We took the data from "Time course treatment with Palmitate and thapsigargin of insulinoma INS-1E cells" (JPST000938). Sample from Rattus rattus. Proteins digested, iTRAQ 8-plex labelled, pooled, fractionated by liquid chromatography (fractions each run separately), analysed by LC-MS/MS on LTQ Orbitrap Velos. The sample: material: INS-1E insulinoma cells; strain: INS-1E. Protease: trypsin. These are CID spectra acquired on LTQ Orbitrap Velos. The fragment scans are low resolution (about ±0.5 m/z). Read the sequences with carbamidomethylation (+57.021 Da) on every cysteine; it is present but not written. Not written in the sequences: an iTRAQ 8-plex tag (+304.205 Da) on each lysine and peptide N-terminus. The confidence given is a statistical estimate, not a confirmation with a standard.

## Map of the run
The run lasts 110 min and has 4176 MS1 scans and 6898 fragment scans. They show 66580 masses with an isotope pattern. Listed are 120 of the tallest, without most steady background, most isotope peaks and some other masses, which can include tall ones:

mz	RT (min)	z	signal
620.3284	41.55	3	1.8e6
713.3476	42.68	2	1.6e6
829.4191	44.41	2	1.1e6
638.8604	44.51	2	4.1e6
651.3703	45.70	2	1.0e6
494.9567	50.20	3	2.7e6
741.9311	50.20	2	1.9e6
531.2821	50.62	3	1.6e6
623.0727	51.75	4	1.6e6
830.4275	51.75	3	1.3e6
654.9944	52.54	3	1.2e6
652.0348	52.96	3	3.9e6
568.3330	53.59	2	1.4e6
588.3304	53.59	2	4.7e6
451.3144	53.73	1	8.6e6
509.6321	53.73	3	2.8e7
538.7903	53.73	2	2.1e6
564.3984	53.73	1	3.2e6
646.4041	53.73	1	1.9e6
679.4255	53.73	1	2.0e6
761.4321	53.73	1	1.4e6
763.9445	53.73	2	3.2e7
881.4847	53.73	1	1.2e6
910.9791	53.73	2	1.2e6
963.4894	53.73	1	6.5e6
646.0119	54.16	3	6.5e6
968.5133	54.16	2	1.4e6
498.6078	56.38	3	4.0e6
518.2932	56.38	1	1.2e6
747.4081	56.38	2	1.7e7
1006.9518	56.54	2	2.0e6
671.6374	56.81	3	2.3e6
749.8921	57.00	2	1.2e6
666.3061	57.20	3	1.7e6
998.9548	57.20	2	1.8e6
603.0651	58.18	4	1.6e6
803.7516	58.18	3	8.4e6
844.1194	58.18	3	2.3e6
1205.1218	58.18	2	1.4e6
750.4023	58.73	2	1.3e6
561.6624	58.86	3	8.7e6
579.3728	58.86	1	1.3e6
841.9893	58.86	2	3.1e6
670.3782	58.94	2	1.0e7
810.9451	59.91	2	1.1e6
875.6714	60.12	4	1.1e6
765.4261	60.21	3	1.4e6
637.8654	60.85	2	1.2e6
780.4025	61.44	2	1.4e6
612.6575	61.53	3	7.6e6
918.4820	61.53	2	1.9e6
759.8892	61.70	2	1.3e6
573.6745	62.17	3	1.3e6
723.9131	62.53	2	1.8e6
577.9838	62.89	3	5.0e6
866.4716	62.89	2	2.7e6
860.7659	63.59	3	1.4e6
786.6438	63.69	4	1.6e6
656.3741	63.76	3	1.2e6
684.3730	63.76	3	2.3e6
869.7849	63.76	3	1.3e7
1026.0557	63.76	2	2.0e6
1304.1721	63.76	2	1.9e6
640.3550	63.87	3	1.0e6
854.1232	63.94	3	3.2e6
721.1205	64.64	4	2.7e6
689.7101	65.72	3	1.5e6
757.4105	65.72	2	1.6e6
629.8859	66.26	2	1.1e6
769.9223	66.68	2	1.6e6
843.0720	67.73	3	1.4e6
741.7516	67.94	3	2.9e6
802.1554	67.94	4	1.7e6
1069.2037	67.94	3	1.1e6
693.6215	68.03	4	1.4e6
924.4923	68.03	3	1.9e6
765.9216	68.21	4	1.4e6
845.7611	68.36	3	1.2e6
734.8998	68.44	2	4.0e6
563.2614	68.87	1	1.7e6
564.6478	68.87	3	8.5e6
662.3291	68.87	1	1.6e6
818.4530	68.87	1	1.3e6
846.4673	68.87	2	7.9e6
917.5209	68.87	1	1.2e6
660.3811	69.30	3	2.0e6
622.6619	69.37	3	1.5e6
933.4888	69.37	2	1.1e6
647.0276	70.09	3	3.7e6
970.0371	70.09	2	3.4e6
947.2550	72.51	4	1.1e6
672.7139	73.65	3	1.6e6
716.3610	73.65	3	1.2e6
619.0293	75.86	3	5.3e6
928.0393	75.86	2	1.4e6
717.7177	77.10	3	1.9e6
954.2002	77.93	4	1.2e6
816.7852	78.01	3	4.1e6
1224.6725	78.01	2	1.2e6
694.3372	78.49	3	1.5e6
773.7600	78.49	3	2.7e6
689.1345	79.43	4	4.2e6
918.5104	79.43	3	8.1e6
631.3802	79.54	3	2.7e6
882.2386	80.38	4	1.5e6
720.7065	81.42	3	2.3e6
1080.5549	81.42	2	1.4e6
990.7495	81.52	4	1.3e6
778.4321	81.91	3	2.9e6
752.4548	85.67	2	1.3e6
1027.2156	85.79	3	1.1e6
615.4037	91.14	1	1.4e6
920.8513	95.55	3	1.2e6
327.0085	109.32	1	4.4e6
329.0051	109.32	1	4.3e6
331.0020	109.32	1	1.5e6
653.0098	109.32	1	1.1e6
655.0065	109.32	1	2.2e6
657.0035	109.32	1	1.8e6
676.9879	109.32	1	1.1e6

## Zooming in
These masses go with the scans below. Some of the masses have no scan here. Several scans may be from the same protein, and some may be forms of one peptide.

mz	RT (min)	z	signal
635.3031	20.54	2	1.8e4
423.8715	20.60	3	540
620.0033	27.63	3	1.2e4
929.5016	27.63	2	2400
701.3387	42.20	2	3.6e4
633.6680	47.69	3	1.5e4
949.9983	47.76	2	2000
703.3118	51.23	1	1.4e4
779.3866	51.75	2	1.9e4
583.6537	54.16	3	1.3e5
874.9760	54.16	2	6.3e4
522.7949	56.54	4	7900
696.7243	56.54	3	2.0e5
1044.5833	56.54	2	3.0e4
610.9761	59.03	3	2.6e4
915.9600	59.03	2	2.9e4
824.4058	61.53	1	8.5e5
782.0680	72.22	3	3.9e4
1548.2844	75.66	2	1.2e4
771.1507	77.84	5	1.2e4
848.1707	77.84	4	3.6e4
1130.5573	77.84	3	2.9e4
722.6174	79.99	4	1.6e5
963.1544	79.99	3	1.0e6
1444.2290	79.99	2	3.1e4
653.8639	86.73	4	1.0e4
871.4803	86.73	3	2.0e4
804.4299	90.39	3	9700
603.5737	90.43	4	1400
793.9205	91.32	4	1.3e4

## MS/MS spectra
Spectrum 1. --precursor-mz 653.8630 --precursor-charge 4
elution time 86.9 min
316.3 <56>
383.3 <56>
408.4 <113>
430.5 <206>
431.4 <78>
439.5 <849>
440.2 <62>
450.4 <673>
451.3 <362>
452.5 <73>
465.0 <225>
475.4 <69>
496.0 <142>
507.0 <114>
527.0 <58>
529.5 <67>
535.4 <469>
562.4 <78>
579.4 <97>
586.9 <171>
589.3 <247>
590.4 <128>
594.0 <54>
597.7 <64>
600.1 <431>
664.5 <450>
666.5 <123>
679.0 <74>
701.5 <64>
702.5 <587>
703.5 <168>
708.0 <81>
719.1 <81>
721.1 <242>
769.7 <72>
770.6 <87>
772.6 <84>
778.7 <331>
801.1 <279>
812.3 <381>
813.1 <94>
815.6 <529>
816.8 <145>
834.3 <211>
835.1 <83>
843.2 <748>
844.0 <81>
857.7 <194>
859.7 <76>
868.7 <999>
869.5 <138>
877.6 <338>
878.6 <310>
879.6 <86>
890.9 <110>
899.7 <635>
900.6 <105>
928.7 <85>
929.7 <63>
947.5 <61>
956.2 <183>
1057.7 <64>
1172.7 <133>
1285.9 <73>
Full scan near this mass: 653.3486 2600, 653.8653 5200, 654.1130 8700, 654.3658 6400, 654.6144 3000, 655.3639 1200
Peak assignments: 579.4 [y2 +QK], 666.5 [y3 +S], 877.6 [y5 +PN], 439.5 [y5 2+], 496.0 [y6 2+ +L], 600.1 [y8 2+ +E(na)G], 664.5 [y9 2+ +E], 721.1 [y10 2+ +I], 778.7 [y11 2+ +D], 843.2 [y12 2+ +E], 899.7 [y13 2+ +L], 956.2 [y14 2+ +L], 475.4 [b2 +GL], 589.3 [b4 +GG], 702.5 [b5 +I], 815.6 [b6 +L], 408.4 [b6 2+], 928.7 [b7 +L], 465.0 [b7 2+], 1057.7 [b8 +E], 529.5 [b8 2+], 1172.7 [b9 +D], 586.9 [b9 2+], 1285.9 [b10 +I], 708.0 [b11 2+ +E], 812.3 [b13 2+ +E(na)G], 868.7 [b14 2+ +L], 562.4 [y2-NH3], 590.4 [b4 isotope], 703.5 [b5 isotope], 929.7 [b7 isotope]
Leading candidate: GLGGILLEDIEEGLPNSQK with a sodium ion in place of a proton (+21.982 Da); the site is not settled (highly likely)
From: Transcription initiation factor IIE subunit beta (Gtf2e2, D3ZCP9, Rattus norvegicus)

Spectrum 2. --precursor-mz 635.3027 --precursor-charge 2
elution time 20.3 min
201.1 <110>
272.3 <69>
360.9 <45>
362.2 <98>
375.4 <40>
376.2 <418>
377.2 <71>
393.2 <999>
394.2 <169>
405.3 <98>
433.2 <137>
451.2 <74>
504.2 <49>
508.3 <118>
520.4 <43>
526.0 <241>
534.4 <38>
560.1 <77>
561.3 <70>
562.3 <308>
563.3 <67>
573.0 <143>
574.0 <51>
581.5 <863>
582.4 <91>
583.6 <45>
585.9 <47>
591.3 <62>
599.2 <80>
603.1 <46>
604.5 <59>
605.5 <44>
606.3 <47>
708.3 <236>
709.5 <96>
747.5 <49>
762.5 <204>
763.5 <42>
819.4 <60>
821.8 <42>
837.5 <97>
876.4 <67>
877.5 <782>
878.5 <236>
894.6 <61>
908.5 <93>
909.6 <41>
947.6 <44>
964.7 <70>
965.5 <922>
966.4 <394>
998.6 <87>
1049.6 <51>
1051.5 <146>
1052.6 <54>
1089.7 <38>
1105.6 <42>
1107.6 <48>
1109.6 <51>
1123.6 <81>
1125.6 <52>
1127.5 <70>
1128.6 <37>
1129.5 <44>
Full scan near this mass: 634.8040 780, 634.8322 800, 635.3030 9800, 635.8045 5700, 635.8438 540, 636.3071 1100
Peak assignments: 393.2 [y2 +W(diox)R], 508.3 [y3 +D], 708.3 [y5 +AE], 837.5 [y6 +E], 908.5 [y7 +A], 362.2 [b1 +G], 433.2 [b2 +A], 562.3 [b3 +E], 762.5 [b5 +AE], 877.5 [b6 +D], 376.2 [y2-NH3], 819.4 [y6-H2O], 405.3 [a2], 534.4 [a3], 377.2 [y2-NH3 isotope], 394.2 [y2 isotope], 563.3 [b3 isotope], 709.5 [y5 isotope], 763.5 [b5 isotope], 878.5 [b6 isotope], 909.6 [y7 isotope]
Leading candidate: GAEAEDW(diox)R (highly likely)
From: E3 ubiquitin-protein ligase UHRF1 (Uhrf1, Q7TPK1, Rattus norvegicus)

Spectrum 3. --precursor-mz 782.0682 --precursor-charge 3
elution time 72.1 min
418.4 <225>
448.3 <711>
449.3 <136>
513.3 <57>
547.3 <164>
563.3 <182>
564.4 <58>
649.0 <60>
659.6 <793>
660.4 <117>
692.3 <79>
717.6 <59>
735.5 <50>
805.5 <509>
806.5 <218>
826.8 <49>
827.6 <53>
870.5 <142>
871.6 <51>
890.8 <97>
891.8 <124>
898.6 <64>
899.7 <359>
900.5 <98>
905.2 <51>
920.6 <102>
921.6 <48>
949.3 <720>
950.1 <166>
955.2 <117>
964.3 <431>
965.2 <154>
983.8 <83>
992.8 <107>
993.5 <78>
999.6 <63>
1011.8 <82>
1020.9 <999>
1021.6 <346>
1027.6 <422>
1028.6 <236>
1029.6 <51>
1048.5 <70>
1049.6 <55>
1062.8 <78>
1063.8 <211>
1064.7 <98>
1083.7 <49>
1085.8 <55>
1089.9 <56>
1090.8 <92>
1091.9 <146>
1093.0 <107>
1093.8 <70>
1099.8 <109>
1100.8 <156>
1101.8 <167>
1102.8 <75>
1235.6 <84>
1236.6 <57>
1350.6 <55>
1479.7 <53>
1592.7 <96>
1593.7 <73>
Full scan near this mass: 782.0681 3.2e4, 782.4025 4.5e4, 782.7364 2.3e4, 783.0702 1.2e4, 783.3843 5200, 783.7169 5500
Peak assignments: 448.3 [y4], 563.3 [y5 +D], 692.3 [y6 +E], 920.6 [y8 +DI], 1048.5 [y9 +Q], 659.6 [y11 2+ +IR], 899.7 [y15 2+], 964.3 [y16 2+ +E], 418.4 [b1 +L], 547.3 [b2 +E], 735.5 [b4 +ST], 898.6 [b5 +Y], 1027.6 [b6 +E], 649.0 [b8 2+ +IR], 826.8 [b11 2+ +QDI], 891.8 [b12 2+ +E], 949.3 [b13 2+ +D], 992.8 [b14 2+ +S], 1085.8 [b16 2+ +VS], 955.2 [y16-H2O 2+], 717.6 [b4-H2O], 983.8 [b14-H2O 2+], 870.5 [a5], 999.6 [a6], 805.5 [y7 or y13 2+], 449.3 [y4 isotope], 564.4 [y5 isotope], 921.6 [y8 isotope], 1028.6 [b6 isotope], 1049.6 [y9 isotope]
Leading candidate: LESTYEIRQDIEDSVSR (almost certain)
From: RNA helicase aquarius (Aqr, A6HP79, Rattus norvegicus)

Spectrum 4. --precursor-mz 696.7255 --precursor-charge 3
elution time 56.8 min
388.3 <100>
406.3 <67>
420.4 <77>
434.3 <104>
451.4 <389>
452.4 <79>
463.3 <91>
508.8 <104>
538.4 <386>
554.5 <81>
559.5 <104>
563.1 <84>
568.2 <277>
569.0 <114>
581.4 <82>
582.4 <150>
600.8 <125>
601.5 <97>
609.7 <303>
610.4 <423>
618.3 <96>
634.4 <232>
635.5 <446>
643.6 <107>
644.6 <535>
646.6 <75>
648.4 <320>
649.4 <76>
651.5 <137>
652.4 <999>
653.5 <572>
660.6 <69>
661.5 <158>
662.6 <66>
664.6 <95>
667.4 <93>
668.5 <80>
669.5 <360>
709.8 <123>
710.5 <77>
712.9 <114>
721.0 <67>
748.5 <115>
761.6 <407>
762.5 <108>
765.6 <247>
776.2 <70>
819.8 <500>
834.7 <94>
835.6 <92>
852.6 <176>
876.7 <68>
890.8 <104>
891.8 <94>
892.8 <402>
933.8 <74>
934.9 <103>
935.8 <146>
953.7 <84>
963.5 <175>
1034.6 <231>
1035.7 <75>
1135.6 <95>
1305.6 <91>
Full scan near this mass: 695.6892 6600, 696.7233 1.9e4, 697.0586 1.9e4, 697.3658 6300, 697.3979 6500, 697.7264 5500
Peak assignments: 451.4 [y1 +K], 538.4 [y2 +S], 652.4 [y3 +N], 765.6 [y4 +L], 852.6 [y5 +S], 953.7 [y6 +T], 664.6 [y10 2+], 721.0 [y11 2+ +L], 434.3 [b1 +E], 648.4 [b3 +TL], 761.6 [b4 +L], 876.7 [b5 +N(deam)], 963.5 [b6 +S], 1034.6 [b7 +A], 1135.6 [b8 +T], 568.2 [b8 2+], 776.2 [b12 2+], 819.8 [b13 2+ +S], 634.4 [y3-H2O], 748.5 [y4-NH3], 554.5 [y8-H2O 2+], 508.8 [b7-H2O 2+], 559.5 [b8-H2O 2+], 406.3 [a1], 452.4 [y1 isotope], 649.4 [b3 isotope], 762.5 [b4 isotope], 1035.7 [b7 isotope]
Leading candidate: ETLLN(deam)SATTSLNSK (almost certain)
From: T-complex protein 1 subunit delta (Cct4, Q7TPB1, Rattus norvegicus)

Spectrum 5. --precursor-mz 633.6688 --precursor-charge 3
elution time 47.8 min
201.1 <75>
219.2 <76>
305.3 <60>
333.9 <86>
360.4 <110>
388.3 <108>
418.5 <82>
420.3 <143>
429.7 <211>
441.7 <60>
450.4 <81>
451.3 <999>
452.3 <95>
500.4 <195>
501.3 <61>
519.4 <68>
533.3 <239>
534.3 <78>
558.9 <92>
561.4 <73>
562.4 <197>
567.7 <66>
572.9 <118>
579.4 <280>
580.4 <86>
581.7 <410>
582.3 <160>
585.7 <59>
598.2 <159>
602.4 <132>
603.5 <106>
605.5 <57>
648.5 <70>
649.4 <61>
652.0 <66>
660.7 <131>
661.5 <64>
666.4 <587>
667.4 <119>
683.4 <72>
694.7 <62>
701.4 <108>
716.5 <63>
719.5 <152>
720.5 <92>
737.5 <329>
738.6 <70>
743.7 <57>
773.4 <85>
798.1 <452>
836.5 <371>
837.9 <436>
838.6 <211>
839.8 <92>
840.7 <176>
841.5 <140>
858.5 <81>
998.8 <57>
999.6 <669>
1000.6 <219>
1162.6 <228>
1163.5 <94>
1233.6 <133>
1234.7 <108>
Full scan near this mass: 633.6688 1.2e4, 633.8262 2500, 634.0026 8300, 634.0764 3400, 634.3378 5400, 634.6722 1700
Peak assignments: 451.3 [y1 +K], 579.4 [y2 +Q], 666.4 [y3 +S], 333.9 [y3 2+], 737.5 [y4 +A], 420.3 [b1 +D], 533.3 [b2 +I], 836.5 [b5 +STN(deam)], 999.6 [b6 +Y], 500.4 [b6 2+], 1162.6 [b7 +Y], 581.7 [b7 2+], 1233.6 [b8 +A], 660.7 [b9 2+ +S], 561.4 [y2-H2O], 562.4 [y2-NH3], 648.5 [y3-H2O], 719.5 [y4-H2O], 441.7 [y5-H2O 2+], 602.4 [b3-H2O], 572.9 [b7-H2O 2+], 652.0 [b9-H2O 2+], 452.3 [y1 isotope], 534.3 [b2 isotope], 580.4 [y2 isotope], 667.4 [y3 isotope], 738.6 [y4 isotope], 1000.6 [b6 isotope], 1163.5 [b7 isotope], 1234.7 [b8 isotope]
Leading candidate: DISTN(deam)YYASQK (highly likely)
From: Endoplasmin (Hsp90b1, Q66HD0, Rattus norvegicus)

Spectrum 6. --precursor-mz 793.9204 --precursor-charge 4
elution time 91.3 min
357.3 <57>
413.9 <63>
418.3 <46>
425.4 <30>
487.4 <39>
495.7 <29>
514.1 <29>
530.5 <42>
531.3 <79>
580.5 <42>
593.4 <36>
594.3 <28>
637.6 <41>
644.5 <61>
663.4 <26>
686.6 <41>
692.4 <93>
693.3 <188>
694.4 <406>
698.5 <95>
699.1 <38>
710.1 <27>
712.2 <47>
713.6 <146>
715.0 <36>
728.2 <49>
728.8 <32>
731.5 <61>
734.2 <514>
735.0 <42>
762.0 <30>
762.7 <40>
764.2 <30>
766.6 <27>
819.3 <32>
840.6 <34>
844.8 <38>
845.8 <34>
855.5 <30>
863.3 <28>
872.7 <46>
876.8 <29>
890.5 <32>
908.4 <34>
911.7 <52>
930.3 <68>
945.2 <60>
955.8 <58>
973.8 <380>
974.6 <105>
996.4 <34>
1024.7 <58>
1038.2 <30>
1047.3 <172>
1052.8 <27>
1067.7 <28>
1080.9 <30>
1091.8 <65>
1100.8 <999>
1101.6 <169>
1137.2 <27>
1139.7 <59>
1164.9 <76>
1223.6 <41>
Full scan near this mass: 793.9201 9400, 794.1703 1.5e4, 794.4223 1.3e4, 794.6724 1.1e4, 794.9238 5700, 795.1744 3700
Peak assignments: 872.7 [y14 2+], 1100.8 [y18 2+], 734.2 [y18 3+], 418.3 [b1 +L], 531.3 [b2 +I], 644.5 [b3 +L], 731.5 [b4 +S], 973.8 [b6 +LE], 713.6 [b4-H2O], 974.6 [b6 isotope]
Leading candidate: LILSLEPDEDPLCM(diox)LLLIDHM(ox)ALR (less likely); or LILSLEPDEDP(ox)LCM(diox)LLLIDHMALR (less likely)
Too few site-determining ions to place the modification firmly.
From: Similar to FKSG26 protein (Predicted), isoform CRA_b (RGD1309054_predicted, A6IZY0, Rattus norvegicus), if the peptide is right

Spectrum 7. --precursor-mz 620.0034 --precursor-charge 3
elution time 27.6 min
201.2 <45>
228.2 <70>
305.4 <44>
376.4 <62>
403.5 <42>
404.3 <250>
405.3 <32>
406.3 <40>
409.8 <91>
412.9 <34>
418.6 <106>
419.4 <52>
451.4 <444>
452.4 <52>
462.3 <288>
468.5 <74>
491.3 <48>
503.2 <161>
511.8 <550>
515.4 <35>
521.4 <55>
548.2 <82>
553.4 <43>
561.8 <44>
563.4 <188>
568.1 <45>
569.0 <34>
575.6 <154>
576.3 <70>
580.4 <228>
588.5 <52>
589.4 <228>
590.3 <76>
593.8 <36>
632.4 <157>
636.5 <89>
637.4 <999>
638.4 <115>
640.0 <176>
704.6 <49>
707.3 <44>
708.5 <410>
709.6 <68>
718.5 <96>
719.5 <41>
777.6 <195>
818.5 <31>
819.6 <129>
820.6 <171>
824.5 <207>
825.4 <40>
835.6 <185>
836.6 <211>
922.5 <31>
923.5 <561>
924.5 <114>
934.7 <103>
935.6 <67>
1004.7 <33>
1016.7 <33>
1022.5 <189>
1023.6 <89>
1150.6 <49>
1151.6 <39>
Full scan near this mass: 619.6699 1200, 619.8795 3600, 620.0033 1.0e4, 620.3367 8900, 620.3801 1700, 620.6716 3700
Peak assignments: 451.4 [y1 +K], 580.4 [y2 +E], 637.4 [y3 +G], 708.5 [y4 +A], 836.6 [y5 +Q], 468.5 [y6 2+ +V], 406.3 [b1 +T], 521.4 [b2 +D], 824.5 [b5 +SSE], 923.5 [b6 +V], 462.3 [b6 2+], 1022.5 [b7 +V], 511.8 [b7 2+], 1150.6 [b8 +Q], 640.0 [b10 2+ +AG], 704.6 [b11 2+ +E], 563.4 [y2-NH3], 818.5 [y5-H2O], 1016.7 [y7-H2O], 452.4 [y1 isotope], 638.4 [y3 isotope], 709.6 [y4 isotope], 825.4 [b5 isotope], 924.5 [b6 isotope], 1023.6 [b7 isotope], 1151.6 [b8 isotope]
Leading candidate: TDSSEVVQAGEK (almost certain)
From: E3 ubiquitin-protein ligase UHRF1 (Uhrf1, Q7TPK1, Rattus norvegicus)

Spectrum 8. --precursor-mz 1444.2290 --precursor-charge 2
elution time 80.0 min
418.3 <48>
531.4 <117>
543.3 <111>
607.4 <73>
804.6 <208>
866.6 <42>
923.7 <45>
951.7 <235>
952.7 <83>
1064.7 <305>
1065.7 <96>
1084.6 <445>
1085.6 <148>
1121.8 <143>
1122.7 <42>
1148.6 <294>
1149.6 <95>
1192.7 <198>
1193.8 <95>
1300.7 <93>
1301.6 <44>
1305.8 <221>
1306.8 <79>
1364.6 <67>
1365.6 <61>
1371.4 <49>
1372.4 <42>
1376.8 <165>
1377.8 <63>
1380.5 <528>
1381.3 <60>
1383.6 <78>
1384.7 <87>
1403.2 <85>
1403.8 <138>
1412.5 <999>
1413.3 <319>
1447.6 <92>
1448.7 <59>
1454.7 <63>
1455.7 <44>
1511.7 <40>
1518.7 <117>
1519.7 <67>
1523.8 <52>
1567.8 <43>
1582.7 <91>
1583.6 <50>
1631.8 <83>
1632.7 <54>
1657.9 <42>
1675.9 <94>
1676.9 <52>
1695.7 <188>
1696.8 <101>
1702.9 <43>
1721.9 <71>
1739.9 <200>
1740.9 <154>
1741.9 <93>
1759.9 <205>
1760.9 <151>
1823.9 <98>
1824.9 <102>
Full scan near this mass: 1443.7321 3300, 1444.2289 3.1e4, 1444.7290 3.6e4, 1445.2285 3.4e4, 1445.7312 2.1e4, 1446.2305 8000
Peak assignments: 607.4 [y5], 866.6 [y8 +GSD], 1148.6 [y11 +PNA], 1364.6 [y13 +SE], 1511.7 [y14 +M(ox)], 1582.7 [y15 +A], 1695.7 [y16 +L], 1823.9 [y18 +GA], 418.3 [b1 +L], 531.4 [b2 +I], 804.6 [b5 +SGE], 951.7 [b6 +F], 1064.7 [b7 +I], 1121.8 [b8 +G], 1192.7 [b9 +A], 1305.8 [b10 +L], 1376.8 [b11 +A], 1523.8 [b12 +M(ox)], 1739.9 [b14 +SE], 1721.9 [b14-H2O], 923.7 [a6], 952.7 [b6 isotope], 1065.7 [b7 isotope], 1122.7 [b8 isotope], 1149.6 [y11 isotope], 1193.8 [b9 isotope], 1306.8 [b10 isotope], 1365.6 [y13 isotope], 1377.8 [b11 isotope], 1583.6 [y15 isotope], 1696.8 [y16 isotope], 1740.9 [b14 isotope], 1824.9 [y18 isotope]
Leading candidate: LISGEFIGALAM(ox)SEPNAGSDVVSM(ox)R (almost certain)
From: Isovaleryl-CoA dehydrogenase, mitochondrial (Ivd, P12007, Rattus norvegicus)

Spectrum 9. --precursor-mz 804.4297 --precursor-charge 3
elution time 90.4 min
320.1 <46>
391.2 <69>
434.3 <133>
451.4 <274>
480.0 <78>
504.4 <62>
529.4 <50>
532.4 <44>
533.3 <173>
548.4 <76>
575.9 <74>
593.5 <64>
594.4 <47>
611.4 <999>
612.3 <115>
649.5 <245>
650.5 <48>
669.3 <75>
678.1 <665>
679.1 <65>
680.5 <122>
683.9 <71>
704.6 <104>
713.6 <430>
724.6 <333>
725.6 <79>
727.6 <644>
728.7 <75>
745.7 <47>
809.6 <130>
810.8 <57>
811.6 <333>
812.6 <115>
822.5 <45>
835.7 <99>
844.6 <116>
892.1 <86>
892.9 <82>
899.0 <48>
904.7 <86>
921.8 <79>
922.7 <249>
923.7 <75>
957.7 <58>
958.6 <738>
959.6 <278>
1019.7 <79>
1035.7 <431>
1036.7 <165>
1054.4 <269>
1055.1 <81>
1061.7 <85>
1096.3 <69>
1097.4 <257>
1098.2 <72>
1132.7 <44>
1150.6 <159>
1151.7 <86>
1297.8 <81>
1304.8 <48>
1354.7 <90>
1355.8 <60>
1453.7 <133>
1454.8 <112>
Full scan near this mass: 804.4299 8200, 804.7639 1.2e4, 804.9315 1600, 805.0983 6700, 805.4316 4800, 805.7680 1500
Peak assignments: 451.4 [y1 +K], 611.4 [y2 +C], 724.6 [y3 +L], 811.6 [y4 +S], 958.6 [y5 +F], 480.0 [y5 2+], 529.4 [y6 2+ +V], 745.7 [y10 2+], 434.3 [b1 +E], 533.3 [b2 +V], 680.5 [b3 +F], 809.6 [b4 +E], 922.7 [b5 +L], 1035.7 [b6 +L], 1150.6 [b7 +D], 575.9 [b7 2+], 1297.8 [b8 +M(ox)], 649.5 [b8 2+], 1354.7 [b9 +G], 678.1 [b9 2+], 1453.7 [b10 +V], 727.6 [b10 2+], 844.6 [b12 2+ +FS], 593.5 [y2-H2O], 904.7 [b5-H2O], 1132.7 [b7-H2O], 835.7 [b12-H2O 2+], 892.1 [b13-H2O 2+], 612.3 [y2 isotope], 725.6 [y3 isotope], 812.6 [y4 isotope], 923.7 [b5 isotope], 959.6 [y5 isotope], 1036.7 [b6 isotope], 1151.7 [b7 isotope], 1355.8 [b9 isotope], 1454.8 [b10 isotope]
Leading candidate: EVFELLDM(ox)GVFSLCK (almost certain)
From: Protein CMSS1 (Cmss1, Q5FVR6, Rattus norvegicus)

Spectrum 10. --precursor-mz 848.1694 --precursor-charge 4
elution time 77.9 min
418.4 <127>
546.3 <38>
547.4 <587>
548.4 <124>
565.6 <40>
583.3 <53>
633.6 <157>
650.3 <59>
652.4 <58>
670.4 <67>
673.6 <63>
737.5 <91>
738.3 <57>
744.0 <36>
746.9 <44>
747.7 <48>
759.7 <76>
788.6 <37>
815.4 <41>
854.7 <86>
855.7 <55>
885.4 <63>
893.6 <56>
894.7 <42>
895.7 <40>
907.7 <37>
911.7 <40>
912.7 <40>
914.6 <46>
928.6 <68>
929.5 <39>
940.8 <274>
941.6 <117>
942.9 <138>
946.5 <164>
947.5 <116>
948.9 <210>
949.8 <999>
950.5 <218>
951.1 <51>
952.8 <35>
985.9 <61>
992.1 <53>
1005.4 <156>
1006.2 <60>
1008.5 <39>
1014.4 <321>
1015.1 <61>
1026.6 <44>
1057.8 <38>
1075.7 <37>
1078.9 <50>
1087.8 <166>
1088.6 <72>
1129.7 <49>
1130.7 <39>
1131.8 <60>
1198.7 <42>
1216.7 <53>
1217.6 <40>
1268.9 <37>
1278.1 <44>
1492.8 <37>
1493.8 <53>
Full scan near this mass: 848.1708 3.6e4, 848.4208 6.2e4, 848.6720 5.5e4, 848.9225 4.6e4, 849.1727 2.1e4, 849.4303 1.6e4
Peak assignments: 650.3 [y5], 737.5 [y6 +S], 1008.5 [y9 +DGV], 744.0 [y13 2+], 949.8 [y17 2+], 633.6 [y17 3+], 1014.4 [y18 2+ +E], 1087.8 [y19 2+ +F], 948.9 [y25 3+], 418.4 [b1 +I], 547.4 [b2 +E], 854.7 [b5 +PPL], 911.7 [b6 +G], 1129.7 [b7 +W(diox)], 1216.7 [b8 +S], 1492.8 [b10 +FE], 952.8 [b14 2+], 940.8 [y17-H2O 2+], 1198.7 [b8-H2O], 942.9 [y25-H2O 3+ or y25-NH3 3+], 1005.4 [y18-H2O 2+ or y18-NH3 2+], 548.4 [b2 isotope], 855.7 [b5 isotope], 1130.7 [b7 isotope], 1217.6 [b8 isotope]
Leading candidate: IEPPLGW(diox)SFEPTNVELHVDGVSDVCTR (highly likely)
From: Nodal modulator 1 (Nomo1, D3ZSA9, Rattus norvegicus)

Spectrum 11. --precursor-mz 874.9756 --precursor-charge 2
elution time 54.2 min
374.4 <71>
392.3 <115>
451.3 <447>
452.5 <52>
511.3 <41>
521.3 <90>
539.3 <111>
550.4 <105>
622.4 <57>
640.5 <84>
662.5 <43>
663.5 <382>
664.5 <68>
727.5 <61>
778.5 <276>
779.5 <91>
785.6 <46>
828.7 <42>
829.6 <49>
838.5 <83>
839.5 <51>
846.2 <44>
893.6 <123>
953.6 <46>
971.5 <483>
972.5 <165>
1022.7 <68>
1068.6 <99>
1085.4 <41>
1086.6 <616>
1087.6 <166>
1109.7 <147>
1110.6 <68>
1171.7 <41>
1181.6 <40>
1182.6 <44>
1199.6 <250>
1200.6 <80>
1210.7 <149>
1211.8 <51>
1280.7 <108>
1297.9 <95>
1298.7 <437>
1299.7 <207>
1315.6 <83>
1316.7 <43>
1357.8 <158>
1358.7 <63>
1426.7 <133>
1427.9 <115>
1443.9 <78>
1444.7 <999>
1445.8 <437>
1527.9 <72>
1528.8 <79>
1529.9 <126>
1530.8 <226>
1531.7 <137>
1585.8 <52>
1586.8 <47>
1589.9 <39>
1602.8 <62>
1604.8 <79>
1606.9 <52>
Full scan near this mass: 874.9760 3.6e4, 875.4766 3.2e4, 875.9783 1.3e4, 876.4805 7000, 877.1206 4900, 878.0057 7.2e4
Peak assignments: 451.3 [y1 +K], 550.4 [y2 +V], 663.5 [y3 +L], 778.5 [y4 +D], 893.6 [y5 +D], 1022.7 [y6 +E], 1109.7 [y7 +S], 1210.7 [y8 +T], 1357.8 [y9 +F], 392.3 [b1 +S], 539.3 [b2 +F], 640.5 [b3 +T], 727.5 [b4 +S], 971.5 [b6 +ED], 1086.6 [b7 +D], 1199.6 [b8 +L], 1298.7 [b9 +V], 521.3 [b2-H2O], 622.4 [b3-H2O], 838.5 [b5-H2O], 953.6 [b6-H2O], 1068.6 [b7-H2O], 1181.6 [b8-H2O], 1182.6 [b8-NH3], 1280.7 [b9-H2O], 1171.7 [a8], 452.5 [y1 isotope], 664.5 [y3 isotope], 779.5 [y4 isotope], 972.5 [b6 isotope], 1087.6 [b7 isotope], 1110.6 [y7 isotope], 1200.6 [b8 isotope], 1211.8 [y8 isotope], 1299.7 [b9 isotope], 1358.7 [y9 isotope]
Leading candidate: SFTSEDDLVK (almost certain)
From: AP-3 complex subunit beta (Ap3b1, A0ABK0LIE5, Rattus norvegicus)

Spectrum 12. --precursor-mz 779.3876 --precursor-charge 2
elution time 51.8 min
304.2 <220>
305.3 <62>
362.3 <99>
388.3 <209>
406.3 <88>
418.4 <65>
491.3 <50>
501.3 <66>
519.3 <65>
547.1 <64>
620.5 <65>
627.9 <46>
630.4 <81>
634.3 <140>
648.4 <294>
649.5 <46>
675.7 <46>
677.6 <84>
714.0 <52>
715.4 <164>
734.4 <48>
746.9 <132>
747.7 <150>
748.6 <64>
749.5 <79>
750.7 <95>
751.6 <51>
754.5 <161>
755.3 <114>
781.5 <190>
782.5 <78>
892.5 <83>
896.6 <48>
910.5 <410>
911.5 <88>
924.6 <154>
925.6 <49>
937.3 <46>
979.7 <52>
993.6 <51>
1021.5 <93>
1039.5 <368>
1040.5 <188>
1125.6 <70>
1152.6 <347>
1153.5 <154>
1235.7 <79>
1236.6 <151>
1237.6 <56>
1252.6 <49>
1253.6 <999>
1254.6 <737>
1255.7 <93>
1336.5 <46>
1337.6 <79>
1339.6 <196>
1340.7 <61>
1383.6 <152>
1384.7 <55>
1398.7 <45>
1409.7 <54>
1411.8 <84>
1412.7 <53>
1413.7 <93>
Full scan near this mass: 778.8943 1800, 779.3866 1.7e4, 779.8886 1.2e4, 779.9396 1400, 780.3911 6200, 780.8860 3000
Peak assignments: 304.2 [y2 +ER], 634.3 [y5 +SNE], 781.5 [y6 +F], 910.5 [y7 +E], 1039.5 [y8 +E], 1152.6 [y9 +L], 406.3 [b1 +T], 519.3 [b2 +L], 648.4 [b3 +E], 924.6 [b5 +EF], 1125.6 [b7 +SN], 1383.6 [b9 +EE], 1021.5 [y8-H2O], 501.3 [b2-H2O], 630.4 [b3-H2O], 993.6 [b6-H2O], 1236.6 [b8-H2O], 491.3 [a2], 620.5 [a3], 749.5 [a4], 896.6 [a5], 649.5 [b3 isotope], 782.5 [y6 isotope], 911.5 [y7 isotope], 925.6 [b5 isotope], 1040.5 [y8 isotope], 1153.5 [y9 isotope], 1384.7 [b9 isotope]
Leading candidate: TLEEFSNEER (almost certain)
From: HECT and RLD domain containing E3 ubiquitin protein ligase family member 1 (Herc1, A0A0G2JTT6, Rattus norvegicus)

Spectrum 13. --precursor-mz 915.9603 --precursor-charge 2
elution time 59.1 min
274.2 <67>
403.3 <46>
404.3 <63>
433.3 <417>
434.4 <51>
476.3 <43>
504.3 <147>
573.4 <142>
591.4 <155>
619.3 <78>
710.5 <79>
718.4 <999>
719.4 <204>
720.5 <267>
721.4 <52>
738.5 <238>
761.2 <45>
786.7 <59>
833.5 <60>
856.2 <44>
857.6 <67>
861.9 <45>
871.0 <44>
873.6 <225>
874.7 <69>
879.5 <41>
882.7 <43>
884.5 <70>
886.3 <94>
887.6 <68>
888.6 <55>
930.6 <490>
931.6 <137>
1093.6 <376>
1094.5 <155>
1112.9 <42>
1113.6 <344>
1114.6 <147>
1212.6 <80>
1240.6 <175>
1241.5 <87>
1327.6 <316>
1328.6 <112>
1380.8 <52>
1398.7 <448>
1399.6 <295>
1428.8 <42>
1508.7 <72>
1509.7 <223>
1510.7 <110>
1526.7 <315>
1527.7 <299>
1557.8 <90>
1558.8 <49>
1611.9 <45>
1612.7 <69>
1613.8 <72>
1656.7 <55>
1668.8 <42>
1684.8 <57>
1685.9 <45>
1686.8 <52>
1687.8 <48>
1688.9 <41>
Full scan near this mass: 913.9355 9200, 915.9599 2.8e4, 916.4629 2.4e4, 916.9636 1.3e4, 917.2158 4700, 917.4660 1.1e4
Peak assignments: 274.2 [y2 +VR], 403.3 [y3 +E], 619.3 [y5 +SE], 718.4 [y6 +V], 833.5 [y7 +D], 930.6 [y8 +P], 1093.6 [y9 +Y], 1240.6 [y10 +F], 1327.6 [y11 +S], 1398.7 [y12 +A], 433.3 [b1 +Q], 504.3 [b2 +A], 591.4 [b3 +S], 738.5 [b4 +F], 1113.6 [b7 +YPD], 1212.6 [b8 +V], 1428.8 [b10 +SE], 1557.8 [b11 +E], 1380.8 [y12-H2O], 573.4 [b3-H2O], 720.5 [b4-H2O], 884.5 [b5-NH3], 476.3 [a2], 710.5 [a4], 873.6 [a5], 434.4 [b1 isotope], 719.4 [y6 isotope], 931.6 [y8 isotope], 1094.5 [y9 isotope], 1114.6 [b7 isotope], 1241.5 [y10 isotope], 1328.6 [y11 isotope], 1399.6 [y12 isotope], 1558.8 [b11 isotope]
Leading candidate: QASFYPDVSEEVR (almost certain)
From: Talin 2 (Tln2, D3ZA84, Rattus norvegicus)

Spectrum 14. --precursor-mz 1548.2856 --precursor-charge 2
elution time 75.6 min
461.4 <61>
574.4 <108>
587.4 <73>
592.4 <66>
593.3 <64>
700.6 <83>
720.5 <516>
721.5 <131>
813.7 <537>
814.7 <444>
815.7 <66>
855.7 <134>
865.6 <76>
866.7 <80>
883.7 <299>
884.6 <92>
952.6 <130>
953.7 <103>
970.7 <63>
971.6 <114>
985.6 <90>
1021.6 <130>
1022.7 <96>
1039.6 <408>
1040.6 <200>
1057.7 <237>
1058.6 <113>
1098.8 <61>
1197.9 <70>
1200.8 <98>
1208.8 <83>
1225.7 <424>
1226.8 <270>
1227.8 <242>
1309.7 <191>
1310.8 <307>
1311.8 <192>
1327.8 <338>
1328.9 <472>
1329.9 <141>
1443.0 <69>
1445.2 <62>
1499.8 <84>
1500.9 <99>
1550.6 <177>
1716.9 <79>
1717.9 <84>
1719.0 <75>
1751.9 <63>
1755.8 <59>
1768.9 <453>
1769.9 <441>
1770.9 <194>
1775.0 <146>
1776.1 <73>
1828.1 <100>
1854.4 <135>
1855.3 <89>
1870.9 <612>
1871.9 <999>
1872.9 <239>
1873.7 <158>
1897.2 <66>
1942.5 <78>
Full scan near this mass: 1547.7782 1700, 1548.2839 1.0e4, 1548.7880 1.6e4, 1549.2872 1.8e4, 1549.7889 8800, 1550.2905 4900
Peak assignments: 587.4 [y5], 700.6 [y6 +L], 813.7 [y7 +L], 985.6 [y9 +GD], 1098.8 [y10 +L], 1327.8 [y12 +QT], 1443.0 [y13 +D], 1499.8 [y14 +G], 1716.9 [y16 +GC], 1870.9 [y18 +PG], 971.6 [y19 2+ +A], 592.4 [b3 +SSL], 720.5 [b4 +Q], 883.7 [b5 +Y], 970.7 [b6 +S], 1057.7 [b7 +S], 1225.7 [b9 +PA], 1768.9 [b15], 1310.8 [y12-NH3], 1755.8 [y17-H2O], 461.4 [b2-H2O], 574.4 [b3-H2O], 865.6 [b5-H2O], 866.7 [b5-NH3], 952.6 [b6-H2O], 1039.6 [b7-H2O], 1208.8 [b9-NH3], 1751.9 [b15-NH3], 855.7 [a5], 1197.9 [a9], 721.5 [b4 isotope], 884.6 [b5 isotope], 1058.6 [b7 isotope], 1226.8 [b9 isotope], 1311.8 [y12-NH3 isotope], 1500.9 [y14 isotope], 1717.9 [y16 isotope], 1769.9 [b15 isotope]
Leading candidate: SSLQYSSPAPGGCGDQTLGDLLLTPTR (almost certain)
From: Trifunctional purine biosynthetic protein adenosine-3 (Gart, A6JLG8, Rattus norvegicus)

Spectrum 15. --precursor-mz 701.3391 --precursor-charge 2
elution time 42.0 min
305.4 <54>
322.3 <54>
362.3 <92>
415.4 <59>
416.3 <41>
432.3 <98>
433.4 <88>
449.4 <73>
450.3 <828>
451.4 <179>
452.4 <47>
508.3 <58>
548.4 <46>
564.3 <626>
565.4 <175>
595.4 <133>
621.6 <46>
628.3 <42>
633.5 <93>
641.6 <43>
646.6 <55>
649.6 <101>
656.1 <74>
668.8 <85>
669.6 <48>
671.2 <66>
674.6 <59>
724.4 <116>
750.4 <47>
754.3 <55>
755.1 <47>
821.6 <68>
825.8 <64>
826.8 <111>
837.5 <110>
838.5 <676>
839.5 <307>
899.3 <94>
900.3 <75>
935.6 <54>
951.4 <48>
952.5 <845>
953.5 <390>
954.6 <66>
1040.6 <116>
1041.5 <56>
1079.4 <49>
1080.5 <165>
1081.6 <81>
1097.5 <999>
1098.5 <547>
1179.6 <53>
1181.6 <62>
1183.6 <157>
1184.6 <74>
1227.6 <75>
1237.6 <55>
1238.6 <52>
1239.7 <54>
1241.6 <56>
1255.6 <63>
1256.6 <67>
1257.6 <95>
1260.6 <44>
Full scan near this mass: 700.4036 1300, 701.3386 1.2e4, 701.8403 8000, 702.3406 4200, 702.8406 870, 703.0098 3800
Peak assignments: 322.3 [y2 +FR], 450.3 [y3 +Q], 565.4 [y4 +D], 838.5 [y6 +CI], 953.5 [y7 +D], 1040.6 [y8 +S], 362.3 [b1 +G], 449.4 [b2 +S], 564.3 [b3 +D], 724.4 [b4 +C], 837.5 [b5 +I], 952.5 [b6 +D], 1080.5 [b7 +Q], 1227.6 [b8 +F], 432.3 [y3-H2O], 548.4 [y4-NH3], 451.4 [y3 isotope], 839.5 [y6 isotope], 954.6 [y7 isotope], 1041.5 [y8 isotope], 1081.6 [b7 isotope]
Leading candidate: GSDCIDQFR (almost certain)
From: Mitochondrial intermembrane space import and assembly protein 40 (Chchd4, Q5BJN5, Rattus norvegicus)

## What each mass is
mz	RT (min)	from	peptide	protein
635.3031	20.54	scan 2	GAEAEDW(diox)R	Uhrf1
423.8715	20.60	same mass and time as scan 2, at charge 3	GAEAEDW(diox)R	Uhrf1
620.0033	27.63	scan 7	TDSSEVVQAGEK	Uhrf1
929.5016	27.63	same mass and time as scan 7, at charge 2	TDSSEVVQAGEK	Uhrf1
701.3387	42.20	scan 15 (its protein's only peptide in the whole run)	GSDCIDQFR	Chchd4 (rests on one peptide)
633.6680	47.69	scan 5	DISTN(deam)YYASQK	Hsp90b1
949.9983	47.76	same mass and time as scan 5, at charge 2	DISTN(deam)YYASQK	Hsp90b1
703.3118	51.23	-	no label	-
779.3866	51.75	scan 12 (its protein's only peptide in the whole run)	TLEEFSNEER	Herc1 (rests on one peptide)
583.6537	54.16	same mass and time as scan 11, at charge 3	SFTSEDDLVK	Ap3b1
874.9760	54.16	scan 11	SFTSEDDLVK	Ap3b1
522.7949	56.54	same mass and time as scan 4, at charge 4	ETLLN(deam)SATTSLNSK	Cct4
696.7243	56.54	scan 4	ETLLN(deam)SATTSLNSK	Cct4
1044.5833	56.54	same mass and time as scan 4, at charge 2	ETLLN(deam)SATTSLNSK	Cct4
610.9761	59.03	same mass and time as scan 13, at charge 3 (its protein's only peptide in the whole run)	QASFYPDVSEEVR	Tln2 (rests on one peptide)
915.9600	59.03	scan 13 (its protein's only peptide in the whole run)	QASFYPDVSEEVR	Tln2 (rests on one peptide)
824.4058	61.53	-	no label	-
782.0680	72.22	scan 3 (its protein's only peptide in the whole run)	LESTYEIRQDIEDSVSR	Aqr (rests on one peptide)
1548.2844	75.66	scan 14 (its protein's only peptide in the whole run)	SSLQYSSPAPGGCGDQTLGDLLLTPTR	Gart (rests on one peptide)
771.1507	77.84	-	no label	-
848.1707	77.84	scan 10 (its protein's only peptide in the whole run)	IEPPLGW(diox)SFEPTNVELHVDGVSDVCTR	Nomo1 (rests on one peptide)
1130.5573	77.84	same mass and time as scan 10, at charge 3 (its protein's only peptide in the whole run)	IEPPLGW(diox)SFEPTNVELHVDGVSDVCTR	Nomo1 (rests on one peptide)
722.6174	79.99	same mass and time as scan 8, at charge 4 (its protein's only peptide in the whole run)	LISGEFIGALAM(ox)SEPNAGSDVVSM(ox)R	Ivd (rests on one peptide)
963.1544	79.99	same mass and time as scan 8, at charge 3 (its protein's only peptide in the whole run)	LISGEFIGALAM(ox)SEPNAGSDVVSM(ox)R	Ivd (rests on one peptide)
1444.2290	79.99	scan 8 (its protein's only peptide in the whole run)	LISGEFIGALAM(ox)SEPNAGSDVVSM(ox)R	Ivd (rests on one peptide)
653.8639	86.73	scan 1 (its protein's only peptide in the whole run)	GLGGILLEDIEEGLPNSQK with a sodium ion in place of a proton (+21.982 Da); the site is not settled	Gtf2e2 (rests on one peptide)
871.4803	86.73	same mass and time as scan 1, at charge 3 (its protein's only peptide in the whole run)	GLGGILLEDIEEGLPNSQK + a sodium ion in place of a proton (+21.982 Da) (site open)	Gtf2e2 (rests on one peptide)
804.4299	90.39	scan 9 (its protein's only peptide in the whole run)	EVFELLDM(ox)GVFSLCK	Cmss1 (rests on one peptide)
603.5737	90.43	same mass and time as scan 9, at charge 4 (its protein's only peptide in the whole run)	EVFELLDM(ox)GVFSLCK	Cmss1 (rests on one peptide)
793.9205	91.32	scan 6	LILSLEPDEDPLCM(diox)LLLIDHM(ox)ALR (only a guess)	Similar to FKSG26 protein (Predicted), isoform CRA_b (A6IZY0), if the peptide is right

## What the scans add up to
- Scans 2 and 7: 2 peptides of E3 ubiquitin-protein ligase UHRF1 (Uhrf1, Q7TPK1, Rattus norvegicus). These scans cover residues 362-373 and 517-524 of its 774 residues.